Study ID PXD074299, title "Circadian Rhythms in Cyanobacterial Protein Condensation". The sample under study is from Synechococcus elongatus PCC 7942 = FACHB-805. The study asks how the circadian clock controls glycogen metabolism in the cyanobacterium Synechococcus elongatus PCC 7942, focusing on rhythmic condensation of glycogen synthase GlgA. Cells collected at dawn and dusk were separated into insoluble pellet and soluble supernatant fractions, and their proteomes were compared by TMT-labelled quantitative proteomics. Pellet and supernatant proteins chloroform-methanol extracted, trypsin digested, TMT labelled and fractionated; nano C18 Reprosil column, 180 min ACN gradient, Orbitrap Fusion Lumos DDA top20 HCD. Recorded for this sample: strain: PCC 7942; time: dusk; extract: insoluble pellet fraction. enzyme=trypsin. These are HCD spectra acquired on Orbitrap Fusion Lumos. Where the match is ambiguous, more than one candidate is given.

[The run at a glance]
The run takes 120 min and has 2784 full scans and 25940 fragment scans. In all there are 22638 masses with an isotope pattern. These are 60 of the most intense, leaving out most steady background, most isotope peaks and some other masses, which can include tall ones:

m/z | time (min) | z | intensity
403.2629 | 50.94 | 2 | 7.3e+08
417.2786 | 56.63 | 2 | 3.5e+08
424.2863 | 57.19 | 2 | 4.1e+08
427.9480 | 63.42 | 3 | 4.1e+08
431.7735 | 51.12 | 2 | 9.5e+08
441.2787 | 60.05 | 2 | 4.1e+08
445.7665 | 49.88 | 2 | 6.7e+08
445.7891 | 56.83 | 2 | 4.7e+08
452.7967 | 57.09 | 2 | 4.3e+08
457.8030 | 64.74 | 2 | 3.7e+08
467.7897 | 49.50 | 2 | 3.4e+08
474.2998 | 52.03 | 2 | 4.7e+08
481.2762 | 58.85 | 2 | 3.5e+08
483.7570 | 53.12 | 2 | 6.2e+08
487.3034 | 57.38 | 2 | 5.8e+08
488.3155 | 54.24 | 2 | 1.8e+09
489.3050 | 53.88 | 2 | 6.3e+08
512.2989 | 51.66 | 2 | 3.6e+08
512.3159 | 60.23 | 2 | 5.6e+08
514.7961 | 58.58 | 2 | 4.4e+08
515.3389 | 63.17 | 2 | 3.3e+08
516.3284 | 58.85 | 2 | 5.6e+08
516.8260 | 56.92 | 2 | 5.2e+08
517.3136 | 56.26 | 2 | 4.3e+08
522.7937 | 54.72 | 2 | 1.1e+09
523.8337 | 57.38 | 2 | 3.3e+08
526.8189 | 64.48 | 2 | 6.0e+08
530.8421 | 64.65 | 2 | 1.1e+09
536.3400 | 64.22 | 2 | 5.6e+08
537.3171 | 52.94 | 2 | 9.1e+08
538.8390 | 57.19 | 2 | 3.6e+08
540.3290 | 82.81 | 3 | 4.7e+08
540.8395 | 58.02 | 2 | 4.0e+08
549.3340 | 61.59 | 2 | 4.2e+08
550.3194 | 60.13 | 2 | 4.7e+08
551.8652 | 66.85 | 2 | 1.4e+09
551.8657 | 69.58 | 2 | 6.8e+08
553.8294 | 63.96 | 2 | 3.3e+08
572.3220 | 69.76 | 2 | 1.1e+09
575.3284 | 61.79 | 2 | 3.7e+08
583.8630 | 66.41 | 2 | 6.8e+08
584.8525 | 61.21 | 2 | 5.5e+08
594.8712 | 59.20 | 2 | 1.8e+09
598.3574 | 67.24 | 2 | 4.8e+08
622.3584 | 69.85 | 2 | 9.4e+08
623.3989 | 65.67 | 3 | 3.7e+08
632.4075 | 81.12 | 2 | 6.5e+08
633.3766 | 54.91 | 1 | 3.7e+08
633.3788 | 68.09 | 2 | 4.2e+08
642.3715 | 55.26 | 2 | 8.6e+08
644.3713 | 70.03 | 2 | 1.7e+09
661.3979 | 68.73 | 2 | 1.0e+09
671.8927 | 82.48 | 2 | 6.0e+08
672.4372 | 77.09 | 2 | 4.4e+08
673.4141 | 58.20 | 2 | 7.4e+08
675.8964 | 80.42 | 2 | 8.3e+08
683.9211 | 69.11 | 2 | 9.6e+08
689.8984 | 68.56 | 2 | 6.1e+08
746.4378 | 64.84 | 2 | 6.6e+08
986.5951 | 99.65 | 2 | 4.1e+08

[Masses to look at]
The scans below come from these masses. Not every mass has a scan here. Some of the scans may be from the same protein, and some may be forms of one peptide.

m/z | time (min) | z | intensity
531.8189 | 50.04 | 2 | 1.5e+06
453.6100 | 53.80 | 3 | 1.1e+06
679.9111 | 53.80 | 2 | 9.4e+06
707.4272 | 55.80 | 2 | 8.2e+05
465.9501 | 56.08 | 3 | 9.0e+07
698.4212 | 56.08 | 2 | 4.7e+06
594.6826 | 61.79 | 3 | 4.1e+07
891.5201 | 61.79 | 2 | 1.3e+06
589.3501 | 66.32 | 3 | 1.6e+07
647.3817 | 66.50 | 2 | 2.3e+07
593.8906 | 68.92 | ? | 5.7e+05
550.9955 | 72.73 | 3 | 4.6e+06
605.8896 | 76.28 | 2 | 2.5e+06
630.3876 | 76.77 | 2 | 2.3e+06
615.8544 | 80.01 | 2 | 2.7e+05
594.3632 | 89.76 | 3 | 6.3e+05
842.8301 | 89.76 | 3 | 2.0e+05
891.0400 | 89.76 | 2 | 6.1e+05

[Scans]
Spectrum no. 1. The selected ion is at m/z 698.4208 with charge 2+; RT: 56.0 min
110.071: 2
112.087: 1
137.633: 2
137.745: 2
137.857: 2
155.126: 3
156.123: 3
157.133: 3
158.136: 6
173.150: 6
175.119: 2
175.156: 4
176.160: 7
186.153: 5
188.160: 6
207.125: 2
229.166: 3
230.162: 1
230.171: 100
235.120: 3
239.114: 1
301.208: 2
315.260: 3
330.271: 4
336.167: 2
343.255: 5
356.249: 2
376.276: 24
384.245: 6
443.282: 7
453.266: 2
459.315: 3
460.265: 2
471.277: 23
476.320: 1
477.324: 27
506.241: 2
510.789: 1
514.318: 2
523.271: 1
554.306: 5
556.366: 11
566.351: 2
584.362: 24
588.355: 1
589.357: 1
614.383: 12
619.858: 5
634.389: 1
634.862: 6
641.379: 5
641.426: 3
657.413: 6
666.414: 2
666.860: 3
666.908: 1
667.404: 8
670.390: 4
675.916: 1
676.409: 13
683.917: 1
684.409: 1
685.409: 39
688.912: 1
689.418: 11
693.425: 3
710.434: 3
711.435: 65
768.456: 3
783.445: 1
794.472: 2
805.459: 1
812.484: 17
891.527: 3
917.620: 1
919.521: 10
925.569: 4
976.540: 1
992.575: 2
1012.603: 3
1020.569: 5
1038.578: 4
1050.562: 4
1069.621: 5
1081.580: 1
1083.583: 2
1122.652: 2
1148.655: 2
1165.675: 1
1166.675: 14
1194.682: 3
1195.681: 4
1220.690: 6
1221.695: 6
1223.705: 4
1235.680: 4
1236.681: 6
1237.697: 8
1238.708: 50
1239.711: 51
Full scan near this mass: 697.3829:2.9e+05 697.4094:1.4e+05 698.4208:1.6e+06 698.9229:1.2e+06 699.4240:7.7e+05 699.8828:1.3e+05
Candidate: [TMT6plex]-PGSITPHTK[TMT6plex]
How sure: firm
Source protein: Elongation factor Tu (tuf, P33171)
Fragment assignments: 376.276 = y1; 477.324 = y2; 614.383 = y3; 711.435 = y4; 812.484 = y5; 925.569 = y6; 1012.603 = y7; 1069.621 = y8; 384.245 = b2; 471.277 = b3; 584.362 = b4; 685.409 = b5; 919.521 = b7; 460.265 = b7++; 1020.569 = b8; 510.789 = b8++; 459.315 = y2-H2O; 693.425 = y4-H2O; 794.472 = y5-H2O; 453.266 = b3-H2O; 566.351 = b4-H2O; 667.404 = b5-H2O; 356.249 = a2; 443.282 = a3; 556.366 = a4; 657.413 = a5; 891.527 = a7; 992.575 = a8; 689.418 = parent-H2O++; 207.125 = PH-CO internal; 235.120 = PH internal; 239.114 = HT internal; 336.167 = TPH internal; 110.071 = Imm-H; 230.171 = intact tag

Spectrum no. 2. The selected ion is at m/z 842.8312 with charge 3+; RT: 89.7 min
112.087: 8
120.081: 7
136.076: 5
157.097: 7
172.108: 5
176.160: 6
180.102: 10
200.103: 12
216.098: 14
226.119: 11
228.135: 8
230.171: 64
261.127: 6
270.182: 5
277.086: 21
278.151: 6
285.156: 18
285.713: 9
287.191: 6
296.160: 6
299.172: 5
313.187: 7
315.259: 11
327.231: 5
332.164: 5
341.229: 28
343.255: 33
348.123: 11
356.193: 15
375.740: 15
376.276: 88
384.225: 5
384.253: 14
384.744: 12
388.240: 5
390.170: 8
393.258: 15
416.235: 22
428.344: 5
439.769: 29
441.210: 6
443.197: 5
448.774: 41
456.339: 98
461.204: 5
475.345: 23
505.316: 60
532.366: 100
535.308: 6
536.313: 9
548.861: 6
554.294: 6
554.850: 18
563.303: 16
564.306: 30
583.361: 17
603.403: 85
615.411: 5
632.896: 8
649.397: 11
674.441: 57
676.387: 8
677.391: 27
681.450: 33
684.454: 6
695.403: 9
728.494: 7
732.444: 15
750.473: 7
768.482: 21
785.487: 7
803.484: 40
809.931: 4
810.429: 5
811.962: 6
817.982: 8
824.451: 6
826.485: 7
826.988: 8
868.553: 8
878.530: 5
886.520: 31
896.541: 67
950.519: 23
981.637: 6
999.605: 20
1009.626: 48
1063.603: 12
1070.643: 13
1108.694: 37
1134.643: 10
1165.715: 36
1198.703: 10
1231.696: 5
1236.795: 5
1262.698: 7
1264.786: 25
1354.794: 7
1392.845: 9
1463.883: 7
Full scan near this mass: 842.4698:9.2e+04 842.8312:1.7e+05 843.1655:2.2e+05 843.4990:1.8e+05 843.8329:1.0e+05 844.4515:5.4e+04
Candidate: [TMT6plex]-LLPQSQLVGVQALM[Oxidation]EAAGVK[TMT6plex]
How sure: firm
Source protein: Single-stranded-DNA-specific exonuclease RecJ (Synpcc7942_1886, Q31M03)
Fragment assignments: 376.276 = y1; 475.345 = y2; 532.366 = y3; 603.403 = y4; 674.441 = y5; 803.484 = y6; 950.519 = y7; 1063.603 = y8; 1134.643 = y9; 1262.698 = y10; 343.255 = b1; 456.339 = b2; 681.450 = b4; 768.482 = b5; 896.541 = b6; 1009.626 = b7; 1108.694 = b8; 1165.715 = b9; 1264.786 = b10; 1392.845 = b11; 1463.883 = b12; 886.520 = y7-CH4SO; 999.605 = y8-CH4SO; 1070.643 = y9-CH4SO; 1198.703 = y10-CH4SO; 1354.794 = y12-CH4SO; 750.473 = b5-H2O; 878.530 = b6-H2O; 315.259 = a1; 428.344 = a2; 868.553 = a6; 981.637 = a7; 1236.795 = a10; 157.097 = VG internal; 172.108 = QA-CO internal; 200.103 = QA internal; 216.098 = QS internal; 226.119 = PQ internal; 228.135 = VQ internal; 261.127 = LM[Oxidation] internal; 270.182 = LVG internal; 277.086 = M[Oxidation]E internal; 285.156 = GVQ internal; 299.172 = VQA internal; 313.187 = QAL internal; 332.164 = ALM[Oxidation] internal; 348.123 = M[Oxidation]EA internal; 356.193 = GVQA internal; 384.225 = VGVQ internal; 390.170 = LM[Oxidation]E internal; 441.210 = PQSQ internal; 461.204 = ALM[Oxidation]E internal; 554.294 = PQSQL internal; 230.171 = intact tag

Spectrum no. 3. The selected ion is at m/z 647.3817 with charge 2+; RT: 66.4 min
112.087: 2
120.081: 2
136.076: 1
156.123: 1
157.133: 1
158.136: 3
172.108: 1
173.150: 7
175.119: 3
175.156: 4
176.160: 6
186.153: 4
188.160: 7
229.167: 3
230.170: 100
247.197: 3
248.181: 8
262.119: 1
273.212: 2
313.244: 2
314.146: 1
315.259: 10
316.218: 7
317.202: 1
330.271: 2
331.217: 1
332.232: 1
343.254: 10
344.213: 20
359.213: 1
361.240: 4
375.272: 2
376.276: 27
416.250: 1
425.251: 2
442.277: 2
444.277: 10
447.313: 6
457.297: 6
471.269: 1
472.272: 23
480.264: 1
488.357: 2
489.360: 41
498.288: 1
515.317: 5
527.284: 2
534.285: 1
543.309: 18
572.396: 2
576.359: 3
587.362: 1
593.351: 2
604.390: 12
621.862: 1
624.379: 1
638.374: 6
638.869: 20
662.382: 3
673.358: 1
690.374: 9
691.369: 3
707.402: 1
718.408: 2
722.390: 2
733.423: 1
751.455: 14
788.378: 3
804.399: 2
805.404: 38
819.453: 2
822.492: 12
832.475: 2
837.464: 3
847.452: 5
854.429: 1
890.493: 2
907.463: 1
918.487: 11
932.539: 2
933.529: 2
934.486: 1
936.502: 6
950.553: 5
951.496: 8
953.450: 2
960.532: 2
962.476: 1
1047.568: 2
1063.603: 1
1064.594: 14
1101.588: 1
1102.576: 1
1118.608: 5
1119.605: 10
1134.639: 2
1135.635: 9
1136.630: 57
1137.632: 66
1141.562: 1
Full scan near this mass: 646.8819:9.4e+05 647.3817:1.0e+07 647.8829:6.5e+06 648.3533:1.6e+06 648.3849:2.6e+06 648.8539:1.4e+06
Candidate: [TMT6plex]-NQAFDLK[TMT6plex]
How sure: firm
Source protein: Ferredoxin-thioredoxin reductase, variable chain (ftrV, P24018)
Fragment assignments: 376.276 = y1; 489.360 = y2; 604.390 = y3; 751.455 = y4; 822.492 = y5; 950.553 = y6; 344.213 = b1; 472.272 = b2; 543.309 = b3; 690.374 = b4; 805.404 = b5; 918.487 = b6; 587.362 = y3-NH3; 932.539 = y6-H2O; 933.529 = y6-NH3; 788.378 = b5-NH3; 316.218 = a1; 444.277 = a2; 515.317 = a3; 662.382 = a4; 890.493 = a6; 638.374 = parent-H2O++; 638.869 = parent-NH3++; 120.081 = Imm-F; 230.170 = intact tag
Probable co-eluting peptide: [TMT6plex]-LTC[Carbamidomethyl]SYPGIR (2+), giving 175.119 = y1; 442.277 = y4; 691.369 = b4; 854.429 = b5; 953.450 = y8

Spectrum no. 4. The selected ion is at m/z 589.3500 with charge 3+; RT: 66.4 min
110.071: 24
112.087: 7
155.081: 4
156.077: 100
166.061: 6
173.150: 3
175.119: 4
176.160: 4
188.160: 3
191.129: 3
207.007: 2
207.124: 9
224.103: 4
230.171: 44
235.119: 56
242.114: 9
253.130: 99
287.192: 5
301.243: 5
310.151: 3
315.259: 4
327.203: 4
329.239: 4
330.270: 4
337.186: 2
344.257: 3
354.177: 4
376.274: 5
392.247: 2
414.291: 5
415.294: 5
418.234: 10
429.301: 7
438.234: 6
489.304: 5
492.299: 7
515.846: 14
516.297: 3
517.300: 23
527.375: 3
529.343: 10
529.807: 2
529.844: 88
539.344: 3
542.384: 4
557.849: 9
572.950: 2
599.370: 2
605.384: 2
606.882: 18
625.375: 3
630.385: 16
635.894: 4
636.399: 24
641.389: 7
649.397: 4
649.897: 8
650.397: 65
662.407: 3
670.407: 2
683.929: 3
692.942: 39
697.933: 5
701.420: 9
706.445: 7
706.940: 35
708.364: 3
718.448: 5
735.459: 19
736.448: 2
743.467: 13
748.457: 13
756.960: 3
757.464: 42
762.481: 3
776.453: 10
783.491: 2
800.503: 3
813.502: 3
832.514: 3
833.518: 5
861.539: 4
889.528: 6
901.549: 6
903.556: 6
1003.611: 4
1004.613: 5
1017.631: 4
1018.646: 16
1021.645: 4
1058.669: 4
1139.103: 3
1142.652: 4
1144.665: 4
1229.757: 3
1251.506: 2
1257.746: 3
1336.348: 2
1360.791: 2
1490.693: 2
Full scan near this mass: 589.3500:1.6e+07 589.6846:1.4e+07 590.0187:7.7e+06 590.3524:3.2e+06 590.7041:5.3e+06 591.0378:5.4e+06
Candidate: [TMT6plex]-GMVLAK[TMT6plex]PGSITPH
How sure: firm
Source protein: Elongation factor Tu (tuf, P33171)
Fragment assignments: 156.077 = y1; 253.130 = y2; 354.177 = y3; 708.364 = y7; 625.375 = y10++; 287.192 = b1; 418.234 = b2; 517.300 = b3; 630.385 = b4; 701.420 = b5; 529.844 = b6++; 606.882 = b8++; 650.397 = b9++; 706.940 = b10++; 757.464 = b11++; 235.119 = y2-H2O; 641.389 = b9-H2O++; 697.933 = b10-H2O++; 748.457 = b11-H2O++; 489.304 = a3; 155.081 = PG internal; 224.103 = PGS-H2O internal; 242.114 = PGS internal; 429.301 = AK[TMT6plex] internal; 542.384 = LAK[TMT6plex] internal; 599.370 = K[TMT6plex]PGS internal; 110.071 = Imm-H; 230.171 = intact tag

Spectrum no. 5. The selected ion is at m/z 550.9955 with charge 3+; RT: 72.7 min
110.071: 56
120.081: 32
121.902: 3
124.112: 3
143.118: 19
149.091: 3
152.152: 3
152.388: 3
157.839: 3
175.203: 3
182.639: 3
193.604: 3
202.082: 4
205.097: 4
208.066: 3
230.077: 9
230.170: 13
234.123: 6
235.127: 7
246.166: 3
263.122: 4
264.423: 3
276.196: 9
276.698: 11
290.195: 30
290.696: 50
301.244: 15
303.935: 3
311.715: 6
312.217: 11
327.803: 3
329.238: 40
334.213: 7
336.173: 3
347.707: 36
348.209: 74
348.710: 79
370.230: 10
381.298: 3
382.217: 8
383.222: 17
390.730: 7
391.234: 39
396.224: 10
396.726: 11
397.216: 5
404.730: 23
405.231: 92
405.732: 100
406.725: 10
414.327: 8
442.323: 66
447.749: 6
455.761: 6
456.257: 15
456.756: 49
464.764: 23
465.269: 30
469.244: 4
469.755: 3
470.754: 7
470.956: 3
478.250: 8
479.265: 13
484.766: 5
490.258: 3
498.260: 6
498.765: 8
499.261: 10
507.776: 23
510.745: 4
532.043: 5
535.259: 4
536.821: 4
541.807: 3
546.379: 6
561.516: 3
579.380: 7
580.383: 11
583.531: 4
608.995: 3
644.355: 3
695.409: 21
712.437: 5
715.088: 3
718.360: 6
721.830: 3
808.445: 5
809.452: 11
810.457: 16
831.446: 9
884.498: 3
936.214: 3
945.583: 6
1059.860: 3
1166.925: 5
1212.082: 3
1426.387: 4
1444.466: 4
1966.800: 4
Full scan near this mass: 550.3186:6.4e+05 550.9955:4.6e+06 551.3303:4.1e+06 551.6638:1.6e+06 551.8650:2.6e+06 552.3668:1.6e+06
Candidate: not identified

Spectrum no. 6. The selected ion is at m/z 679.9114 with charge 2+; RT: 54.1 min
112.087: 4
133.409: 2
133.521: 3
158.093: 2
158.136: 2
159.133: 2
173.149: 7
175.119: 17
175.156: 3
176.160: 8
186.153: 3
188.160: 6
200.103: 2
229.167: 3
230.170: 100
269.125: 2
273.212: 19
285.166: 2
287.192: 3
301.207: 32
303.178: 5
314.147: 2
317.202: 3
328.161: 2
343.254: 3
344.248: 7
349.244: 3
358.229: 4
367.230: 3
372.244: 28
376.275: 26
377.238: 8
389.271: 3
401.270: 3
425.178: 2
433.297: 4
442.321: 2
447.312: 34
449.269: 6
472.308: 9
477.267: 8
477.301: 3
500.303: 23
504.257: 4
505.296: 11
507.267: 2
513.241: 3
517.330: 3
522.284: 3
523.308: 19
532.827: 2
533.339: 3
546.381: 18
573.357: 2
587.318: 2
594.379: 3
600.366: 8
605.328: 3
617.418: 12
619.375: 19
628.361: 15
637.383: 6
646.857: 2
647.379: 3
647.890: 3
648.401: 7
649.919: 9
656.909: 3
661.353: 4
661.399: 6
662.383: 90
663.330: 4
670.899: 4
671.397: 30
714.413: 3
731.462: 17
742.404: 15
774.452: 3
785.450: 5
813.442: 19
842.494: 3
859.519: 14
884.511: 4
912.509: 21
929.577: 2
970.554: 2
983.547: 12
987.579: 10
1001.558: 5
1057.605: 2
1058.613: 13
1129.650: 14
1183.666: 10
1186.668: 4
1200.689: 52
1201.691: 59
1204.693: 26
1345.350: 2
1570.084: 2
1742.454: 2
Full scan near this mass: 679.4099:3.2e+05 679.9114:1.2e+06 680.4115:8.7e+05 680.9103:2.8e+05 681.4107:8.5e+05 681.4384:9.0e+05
Candidate: [TMT6plex]-AAQQNAVAK[TMT6plex]
How sure: firm
Source protein: Secretion protein HlyD (Synpcc7942_2368, Q31KM1)
Fragment assignments: 376.275 = y1; 447.312 = y2; 546.381 = y3; 617.418 = y4; 731.462 = y5; 859.519 = y6; 987.579 = y7; 1058.613 = y8; 301.207 = b1; 372.244 = b2; 500.303 = b3; 628.361 = b4; 742.404 = b5; 813.442 = b6; 912.509 = b7; 983.547 = b8; 842.494 = y6-NH3; 970.554 = y7-NH3; 273.212 = a1; 344.248 = a2; 472.308 = a3; 600.366 = a4; 714.413 = a5; 785.450 = a6; 884.511 = a7; 670.899 = parent-H2O++; 671.397 = parent-NH3++; 314.147 = QNA internal; 328.161 = AQQ internal; 230.170 = intact tag

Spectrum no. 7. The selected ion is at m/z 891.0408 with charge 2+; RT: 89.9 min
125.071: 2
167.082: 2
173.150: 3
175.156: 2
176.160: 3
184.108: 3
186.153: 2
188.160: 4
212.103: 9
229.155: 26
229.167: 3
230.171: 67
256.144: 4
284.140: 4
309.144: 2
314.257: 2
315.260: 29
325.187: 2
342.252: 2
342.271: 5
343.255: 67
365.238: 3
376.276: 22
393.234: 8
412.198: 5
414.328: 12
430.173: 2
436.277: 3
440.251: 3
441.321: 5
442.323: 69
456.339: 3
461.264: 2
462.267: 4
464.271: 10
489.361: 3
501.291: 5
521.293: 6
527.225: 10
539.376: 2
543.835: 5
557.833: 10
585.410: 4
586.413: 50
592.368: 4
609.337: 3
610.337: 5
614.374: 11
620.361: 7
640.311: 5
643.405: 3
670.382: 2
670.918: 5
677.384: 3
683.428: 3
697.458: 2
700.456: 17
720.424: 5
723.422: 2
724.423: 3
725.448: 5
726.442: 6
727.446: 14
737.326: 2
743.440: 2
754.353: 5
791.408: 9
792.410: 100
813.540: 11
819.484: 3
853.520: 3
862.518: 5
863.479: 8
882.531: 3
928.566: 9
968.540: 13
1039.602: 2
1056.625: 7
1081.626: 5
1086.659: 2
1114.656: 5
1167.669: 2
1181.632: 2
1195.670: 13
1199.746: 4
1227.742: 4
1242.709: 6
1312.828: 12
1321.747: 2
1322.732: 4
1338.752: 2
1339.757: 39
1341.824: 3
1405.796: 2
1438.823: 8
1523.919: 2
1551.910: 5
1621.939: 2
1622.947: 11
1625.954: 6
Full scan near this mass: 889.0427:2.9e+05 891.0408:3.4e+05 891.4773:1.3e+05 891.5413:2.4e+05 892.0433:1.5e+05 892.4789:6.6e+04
Candidate: [TMT6plex]-IVPWQDLNPLK[TMT6plex]
How sure: firm
Source protein: Multidrug-efflux transporter quinolene resistance protein NorA (Synpcc7942_2032, Q31LK7)
Fragment assignments: 376.276 = y1; 489.361 = y2; 586.413 = y3; 700.456 = y4; 813.540 = y5; 928.566 = y6; 1056.625 = y7; 1242.709 = y8; 1339.757 = y9; 670.382 = y9++; 1438.823 = y10; 343.255 = b1; 442.323 = b2; 539.376 = b3; 725.448 = b4; 853.520 = b5; 968.540 = b6; 1081.626 = b7; 1195.670 = b8; 1405.796 = b10; 683.428 = y4-NH3; 1039.602 = y7-NH3; 1321.747 = y9-H2O; 1322.732 = y9-NH3; 315.260 = a1; 414.328 = a2; 697.458 = a4; 1167.669 = a8; 882.531 = parent-NH3++; 184.108 = NP-CO internal; 212.103 = NP internal; 256.144 = PW-CO internal; 284.140 = PW internal; 325.187 = LNP internal; 412.198 = PWQ internal; 430.173 = WQD internal; 527.225 = PWQD internal; 640.311 = PWQDL internal; 754.353 = PWQDLN internal; 230.171 = intact tag

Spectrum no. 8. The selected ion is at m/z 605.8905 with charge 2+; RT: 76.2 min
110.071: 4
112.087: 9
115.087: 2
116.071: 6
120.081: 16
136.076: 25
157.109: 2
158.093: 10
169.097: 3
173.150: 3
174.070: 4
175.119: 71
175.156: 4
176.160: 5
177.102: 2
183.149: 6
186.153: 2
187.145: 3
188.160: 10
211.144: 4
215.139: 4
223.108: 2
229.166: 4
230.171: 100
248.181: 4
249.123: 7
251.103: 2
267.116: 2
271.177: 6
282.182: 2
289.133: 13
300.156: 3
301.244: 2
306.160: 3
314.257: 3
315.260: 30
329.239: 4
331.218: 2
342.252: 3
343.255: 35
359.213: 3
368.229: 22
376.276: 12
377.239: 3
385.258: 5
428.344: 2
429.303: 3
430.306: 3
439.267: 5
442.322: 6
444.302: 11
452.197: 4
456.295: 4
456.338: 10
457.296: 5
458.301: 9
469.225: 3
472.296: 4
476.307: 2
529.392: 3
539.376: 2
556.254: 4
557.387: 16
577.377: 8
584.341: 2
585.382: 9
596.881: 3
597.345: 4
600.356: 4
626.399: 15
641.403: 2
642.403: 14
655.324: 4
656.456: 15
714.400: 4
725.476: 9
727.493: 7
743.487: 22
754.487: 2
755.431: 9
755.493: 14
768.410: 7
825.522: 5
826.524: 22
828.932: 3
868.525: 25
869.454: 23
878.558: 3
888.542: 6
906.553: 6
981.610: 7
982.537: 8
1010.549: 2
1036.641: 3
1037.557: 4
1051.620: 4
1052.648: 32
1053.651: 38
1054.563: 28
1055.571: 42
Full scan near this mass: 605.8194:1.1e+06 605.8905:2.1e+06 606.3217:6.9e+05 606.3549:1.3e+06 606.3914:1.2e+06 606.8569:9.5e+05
Candidate: [TMT6plex]-IIEGIAPLR
How sure: firm
Source protein: Rieske domain-containing protein (Synpcc7942_2036, Q31LK3)
Fragment assignments: 175.119 = y1; 385.258 = y3; 456.295 = y4; 626.399 = y6; 868.525 = y8; 343.255 = b1; 456.338 = b2; 585.382 = b3; 642.403 = b4; 755.493 = b5; 826.524 = b6; 157.109 = y1-H2O; 158.093 = y1-NH3; 271.177 = y2-NH3; 368.229 = y3-NH3; 439.267 = y4-NH3; 315.260 = a1; 428.344 = a2; 557.387 = a3; 727.493 = a5; 596.881 = parent-H2O++; 282.182 = IAP internal; 300.156 = IEG internal; 112.087 = Imm-R-NH3; 230.171 = intact tag
Probable co-eluting peptide: [TMT6plex]-ITIVSYMR (2+), giving 306.160 = y2; 444.302 = b2; 469.225 = y3; 556.254 = y4; 655.324 = y5; 656.456 = b4; 743.487 = b5; 768.410 = y6; 869.454 = y7; 906.553 = b6

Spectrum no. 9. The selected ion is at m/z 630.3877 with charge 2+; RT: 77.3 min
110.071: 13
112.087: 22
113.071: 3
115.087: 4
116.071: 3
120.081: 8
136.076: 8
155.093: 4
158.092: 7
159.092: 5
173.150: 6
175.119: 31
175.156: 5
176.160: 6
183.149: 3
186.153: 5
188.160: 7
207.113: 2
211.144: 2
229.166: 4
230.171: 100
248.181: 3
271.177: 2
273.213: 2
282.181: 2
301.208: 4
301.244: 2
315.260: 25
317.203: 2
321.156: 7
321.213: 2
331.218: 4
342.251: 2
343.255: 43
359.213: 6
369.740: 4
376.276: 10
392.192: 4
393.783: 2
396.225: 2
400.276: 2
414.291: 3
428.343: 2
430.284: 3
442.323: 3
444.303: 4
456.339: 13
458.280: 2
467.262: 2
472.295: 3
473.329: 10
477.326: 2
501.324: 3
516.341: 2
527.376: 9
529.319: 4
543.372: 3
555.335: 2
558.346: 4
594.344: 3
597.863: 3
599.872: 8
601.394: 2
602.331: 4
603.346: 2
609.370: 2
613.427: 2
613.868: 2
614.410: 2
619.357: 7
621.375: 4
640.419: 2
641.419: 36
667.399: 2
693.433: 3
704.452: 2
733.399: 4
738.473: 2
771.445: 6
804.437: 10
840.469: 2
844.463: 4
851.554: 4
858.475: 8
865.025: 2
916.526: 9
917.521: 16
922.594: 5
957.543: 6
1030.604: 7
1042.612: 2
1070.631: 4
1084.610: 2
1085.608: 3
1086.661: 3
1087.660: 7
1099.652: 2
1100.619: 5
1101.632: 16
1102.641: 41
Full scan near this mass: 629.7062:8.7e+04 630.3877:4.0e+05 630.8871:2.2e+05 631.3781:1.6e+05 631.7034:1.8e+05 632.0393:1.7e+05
Candidate: [TMT6plex]-LIANPLAYR
How sure: firm
Source protein: ATP phosphoribosyltransferase (hisG, Q31Q54)
Fragment assignments: 175.119 = y1; 619.357 = y5; 733.399 = y6; 804.437 = y7; 917.521 = y8; 343.255 = b1; 456.339 = b2; 527.376 = b3; 641.419 = b4; 738.473 = b5; 851.554 = b6; 922.594 = b7; 158.092 = y1-NH3; 321.156 = y2-NH3; 392.192 = y3-NH3; 602.331 = y5-NH3; 315.260 = a1; 428.343 = a2; 613.427 = a4; 282.181 = PLA internal; 396.225 = IANP internal; 112.087 = Imm-R-NH3; 136.076 = Imm-Y; 230.171 = intact tag

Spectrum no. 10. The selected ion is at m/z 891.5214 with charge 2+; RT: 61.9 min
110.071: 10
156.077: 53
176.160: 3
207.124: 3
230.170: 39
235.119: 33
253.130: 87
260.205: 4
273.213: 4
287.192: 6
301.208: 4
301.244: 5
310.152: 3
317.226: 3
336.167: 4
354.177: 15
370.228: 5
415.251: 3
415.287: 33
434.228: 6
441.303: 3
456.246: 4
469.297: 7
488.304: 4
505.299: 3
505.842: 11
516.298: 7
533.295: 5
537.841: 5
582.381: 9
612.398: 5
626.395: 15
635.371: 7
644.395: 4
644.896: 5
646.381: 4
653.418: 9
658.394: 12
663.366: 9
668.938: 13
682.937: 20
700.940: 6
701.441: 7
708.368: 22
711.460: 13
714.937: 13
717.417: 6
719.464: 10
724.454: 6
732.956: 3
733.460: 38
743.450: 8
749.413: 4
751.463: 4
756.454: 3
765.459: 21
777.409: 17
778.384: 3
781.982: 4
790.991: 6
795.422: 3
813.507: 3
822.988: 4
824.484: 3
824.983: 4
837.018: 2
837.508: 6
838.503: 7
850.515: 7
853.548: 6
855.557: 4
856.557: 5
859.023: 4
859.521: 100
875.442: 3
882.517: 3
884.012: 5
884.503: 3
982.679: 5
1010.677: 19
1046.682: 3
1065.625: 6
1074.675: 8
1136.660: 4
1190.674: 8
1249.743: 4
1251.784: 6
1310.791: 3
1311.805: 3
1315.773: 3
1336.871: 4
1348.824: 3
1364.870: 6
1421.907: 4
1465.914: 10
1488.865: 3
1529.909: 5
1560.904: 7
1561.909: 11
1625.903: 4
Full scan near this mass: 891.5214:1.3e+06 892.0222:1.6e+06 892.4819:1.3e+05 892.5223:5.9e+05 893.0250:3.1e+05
Against scan 4, this peptide measures about 16.00 Da heavier. The peaks in common include scan 4's b1, y1, y2, y3 and y7. Shifted by that mass, divided by the ion's charge: that scan's b2 to 434.228, b3 to 533.295, b4 to 646.381, b5 to 717.417, b6++ to 537.841.
Candidate: [TMT6plex]-GM[Oxidation]VLAK[TMT6plex]PGSITPH
How sure: firm
Source protein: Elongation factor Tu (tuf, P33171)
Fragment assignments: 156.077 = y1; 253.130 = y2; 354.177 = y3; 708.368 = y7; 1065.625 = y8; 1136.660 = y9; 1249.743 = y10; 1348.824 = y11; 287.192 = b1; 434.228 = b2; 533.295 = b3; 646.381 = b4; 717.417 = b5; 1074.675 = b6; 537.841 = b6++; 1315.773 = b9; 658.394 = b9++; 714.937 = b10++; 1529.909 = b11; 765.459 = b11++; 235.119 = y2-H2O; 336.167 = y3-H2O; 370.228 = b2-CH4SO; 469.297 = b3-CH4SO; 582.381 = b4-CH4SO; 653.418 = b5-CH4SO; 1010.677 = b6-CH4SO; 1251.784 = b9-CH4SO; 1364.870 = b10-CH4SO; 1465.914 = b11-CH4SO; 756.454 = b11-H2O++; 505.299 = a3; 1046.682 = a6; 859.521 = parent-CH4SO++; 882.517 = parent-H2O++; 456.246 = PGSIT internal; 110.071 = Imm-H; 230.170 = intact tag

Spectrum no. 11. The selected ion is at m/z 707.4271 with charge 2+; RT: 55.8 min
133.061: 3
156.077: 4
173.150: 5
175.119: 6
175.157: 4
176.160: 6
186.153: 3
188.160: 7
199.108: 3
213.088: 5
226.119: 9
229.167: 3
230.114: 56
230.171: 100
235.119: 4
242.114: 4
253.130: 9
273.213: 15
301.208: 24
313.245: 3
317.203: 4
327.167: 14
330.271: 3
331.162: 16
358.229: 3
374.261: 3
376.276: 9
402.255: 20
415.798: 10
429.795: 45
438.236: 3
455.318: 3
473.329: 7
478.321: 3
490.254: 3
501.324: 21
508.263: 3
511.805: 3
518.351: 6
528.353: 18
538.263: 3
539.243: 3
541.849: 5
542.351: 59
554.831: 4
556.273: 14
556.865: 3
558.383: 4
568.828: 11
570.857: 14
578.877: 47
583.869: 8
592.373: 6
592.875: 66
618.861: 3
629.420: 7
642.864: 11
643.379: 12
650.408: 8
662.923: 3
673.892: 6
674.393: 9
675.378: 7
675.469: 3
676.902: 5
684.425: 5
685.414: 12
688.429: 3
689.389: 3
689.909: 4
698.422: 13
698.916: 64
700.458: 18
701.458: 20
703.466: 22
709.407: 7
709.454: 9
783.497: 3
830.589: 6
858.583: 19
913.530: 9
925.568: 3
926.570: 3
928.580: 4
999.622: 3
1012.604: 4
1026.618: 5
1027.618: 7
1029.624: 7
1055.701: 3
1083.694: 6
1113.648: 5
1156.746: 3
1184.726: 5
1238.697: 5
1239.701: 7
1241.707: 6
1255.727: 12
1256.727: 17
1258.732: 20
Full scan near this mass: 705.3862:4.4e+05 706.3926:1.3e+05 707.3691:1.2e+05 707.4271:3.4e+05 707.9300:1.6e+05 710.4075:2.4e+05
Candidate: [TMT6plex]-ATVK[TMT6plex]PQTPN
How sure: firm
Source protein: Secretion protein HlyD (Synpcc7942_2368, Q31KM1)
Fragment assignments: 133.061 = y1; 230.114 = y2; 331.162 = y3; 556.273 = y5; 913.530 = y6; 1012.604 = y7; 1113.648 = y8; 301.208 = b1; 402.255 = b2; 501.324 = b3; 858.583 = b4; 429.795 = b4++; 478.321 = b5++; 1083.694 = b6; 542.351 = b6++; 592.875 = b7++; 213.088 = y2-NH3; 538.263 = y5-H2O; 539.243 = y5-NH3; 583.869 = b7-H2O++; 273.213 = a1; 374.261 = a2; 473.329 = a3; 830.589 = a4; 1055.701 = a6; 698.422 = parent-H2O++; 698.916 = parent-NH3++; 199.108 = TP internal; 226.119 = PQ internal; 327.167 = PQT internal; 455.318 = K[TMT6plex]P internal; 558.383 = TVK[TMT6plex] internal; 684.425 = K[TMT6plex]PQT internal; 230.171 = intact tag

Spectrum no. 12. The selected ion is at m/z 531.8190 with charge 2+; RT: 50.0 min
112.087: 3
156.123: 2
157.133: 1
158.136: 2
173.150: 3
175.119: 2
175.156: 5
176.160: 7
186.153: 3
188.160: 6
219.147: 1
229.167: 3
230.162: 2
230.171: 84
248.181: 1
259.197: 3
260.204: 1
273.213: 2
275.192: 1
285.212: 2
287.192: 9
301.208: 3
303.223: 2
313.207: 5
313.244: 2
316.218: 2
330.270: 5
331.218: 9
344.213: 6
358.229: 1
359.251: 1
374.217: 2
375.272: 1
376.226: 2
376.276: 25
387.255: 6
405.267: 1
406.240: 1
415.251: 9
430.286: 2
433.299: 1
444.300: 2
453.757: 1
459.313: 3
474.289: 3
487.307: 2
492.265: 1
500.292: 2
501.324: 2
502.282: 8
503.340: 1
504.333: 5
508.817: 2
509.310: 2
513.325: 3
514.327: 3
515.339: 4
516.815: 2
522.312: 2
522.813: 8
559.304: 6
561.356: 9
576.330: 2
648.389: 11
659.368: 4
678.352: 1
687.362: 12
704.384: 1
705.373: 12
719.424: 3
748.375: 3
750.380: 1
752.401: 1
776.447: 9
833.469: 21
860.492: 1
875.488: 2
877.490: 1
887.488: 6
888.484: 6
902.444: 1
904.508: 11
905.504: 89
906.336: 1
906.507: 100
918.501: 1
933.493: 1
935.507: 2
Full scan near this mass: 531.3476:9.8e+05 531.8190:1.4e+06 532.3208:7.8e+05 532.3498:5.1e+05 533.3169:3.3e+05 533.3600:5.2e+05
Candidate: [TMT6plex]-GGASGQK[TMT6plex]
How sure: firm
Source protein: Elongation factor Tu (tuf, P33171)
Fragment assignments: 376.276 = y1; 504.333 = y2; 561.356 = y3; 648.389 = y4; 719.424 = y5; 776.447 = y6; 287.192 = b1; 344.213 = b2; 415.251 = b3; 502.282 = b4; 559.304 = b5; 687.362 = b6; 359.251 = y1-NH3; 487.307 = y2-NH3; 259.197 = a1; 316.218 = a2; 387.255 = a3; 474.289 = a4; 659.368 = a6; 522.813 = parent-H2O++; 230.171 = intact tag; 260.204 = a1 M+1

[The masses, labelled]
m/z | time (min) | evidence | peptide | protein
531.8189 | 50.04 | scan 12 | [TMT6plex]-GGASGQK[TMT6plex] | tuf
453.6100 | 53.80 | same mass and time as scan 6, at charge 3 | [TMT6plex]-AAQQNAVAK[TMT6plex] | Secretion protein HlyD (Q31KM1)
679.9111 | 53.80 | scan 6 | [TMT6plex]-AAQQNAVAK[TMT6plex] | Secretion protein HlyD (Q31KM1)
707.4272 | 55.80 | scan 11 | [TMT6plex]-ATVK[TMT6plex]PQTPN | Secretion protein HlyD (Q31KM1)
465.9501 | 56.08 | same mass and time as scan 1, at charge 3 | [TMT6plex]-PGSITPHTK[TMT6plex] | tuf
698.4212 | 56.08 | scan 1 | [TMT6plex]-PGSITPHTK[TMT6plex] | tuf
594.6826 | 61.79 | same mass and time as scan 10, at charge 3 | [TMT6plex]-GM[Oxidation]VLAK[TMT6plex]PGSITPH | tuf
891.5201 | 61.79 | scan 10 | [TMT6plex]-GM[Oxidation]VLAK[TMT6plex]PGSITPH | tuf
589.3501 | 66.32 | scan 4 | [TMT6plex]-GMVLAK[TMT6plex]PGSITPH | tuf
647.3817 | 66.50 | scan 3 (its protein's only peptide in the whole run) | [TMT6plex]-NQAFDLK[TMT6plex] | ftrV (rests on one peptide)
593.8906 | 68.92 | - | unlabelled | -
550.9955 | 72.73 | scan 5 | unlabelled | -
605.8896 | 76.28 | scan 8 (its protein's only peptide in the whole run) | [TMT6plex]-IIEGIAPLR | Rieske domain-containing protein (Q31LK3) (rests on one peptide)
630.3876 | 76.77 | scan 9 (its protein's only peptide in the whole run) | [TMT6plex]-LIANPLAYR | hisG (rests on one peptide)
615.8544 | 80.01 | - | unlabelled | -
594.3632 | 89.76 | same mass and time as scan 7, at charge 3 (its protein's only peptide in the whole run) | [TMT6plex]-IVPWQDLNPLK[TMT6plex] | Multidrug-efflux transporter quinolene resistance protein NorA (Q31LK7) (rests on one peptide)
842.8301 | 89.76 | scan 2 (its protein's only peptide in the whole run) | [TMT6plex]-LLPQSQLVGVQALM[Oxidation]EAAGVK[TMT6plex] | Single-stranded-DNA-specific exonuclease RecJ (Q31M03) (rests on one peptide)
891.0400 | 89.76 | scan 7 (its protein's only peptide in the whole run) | [TMT6plex]-IVPWQDLNPLK[TMT6plex] | Multidrug-efflux transporter quinolene resistance protein NorA (Q31LK7) (rests on one peptide)

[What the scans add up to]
- Scans 1, 4, 10 and 12: 3 peptides of Elongation factor Tu (tuf, P33171). These scans cover residues 184-190 and 300-314 of its 409 residues.
- Scans 6 and 11: 2 peptides of Secretion protein HlyD (Synpcc7942_2368, Q31KM1). These scans cover residues 163-171 and 365-373 of its 376 residues.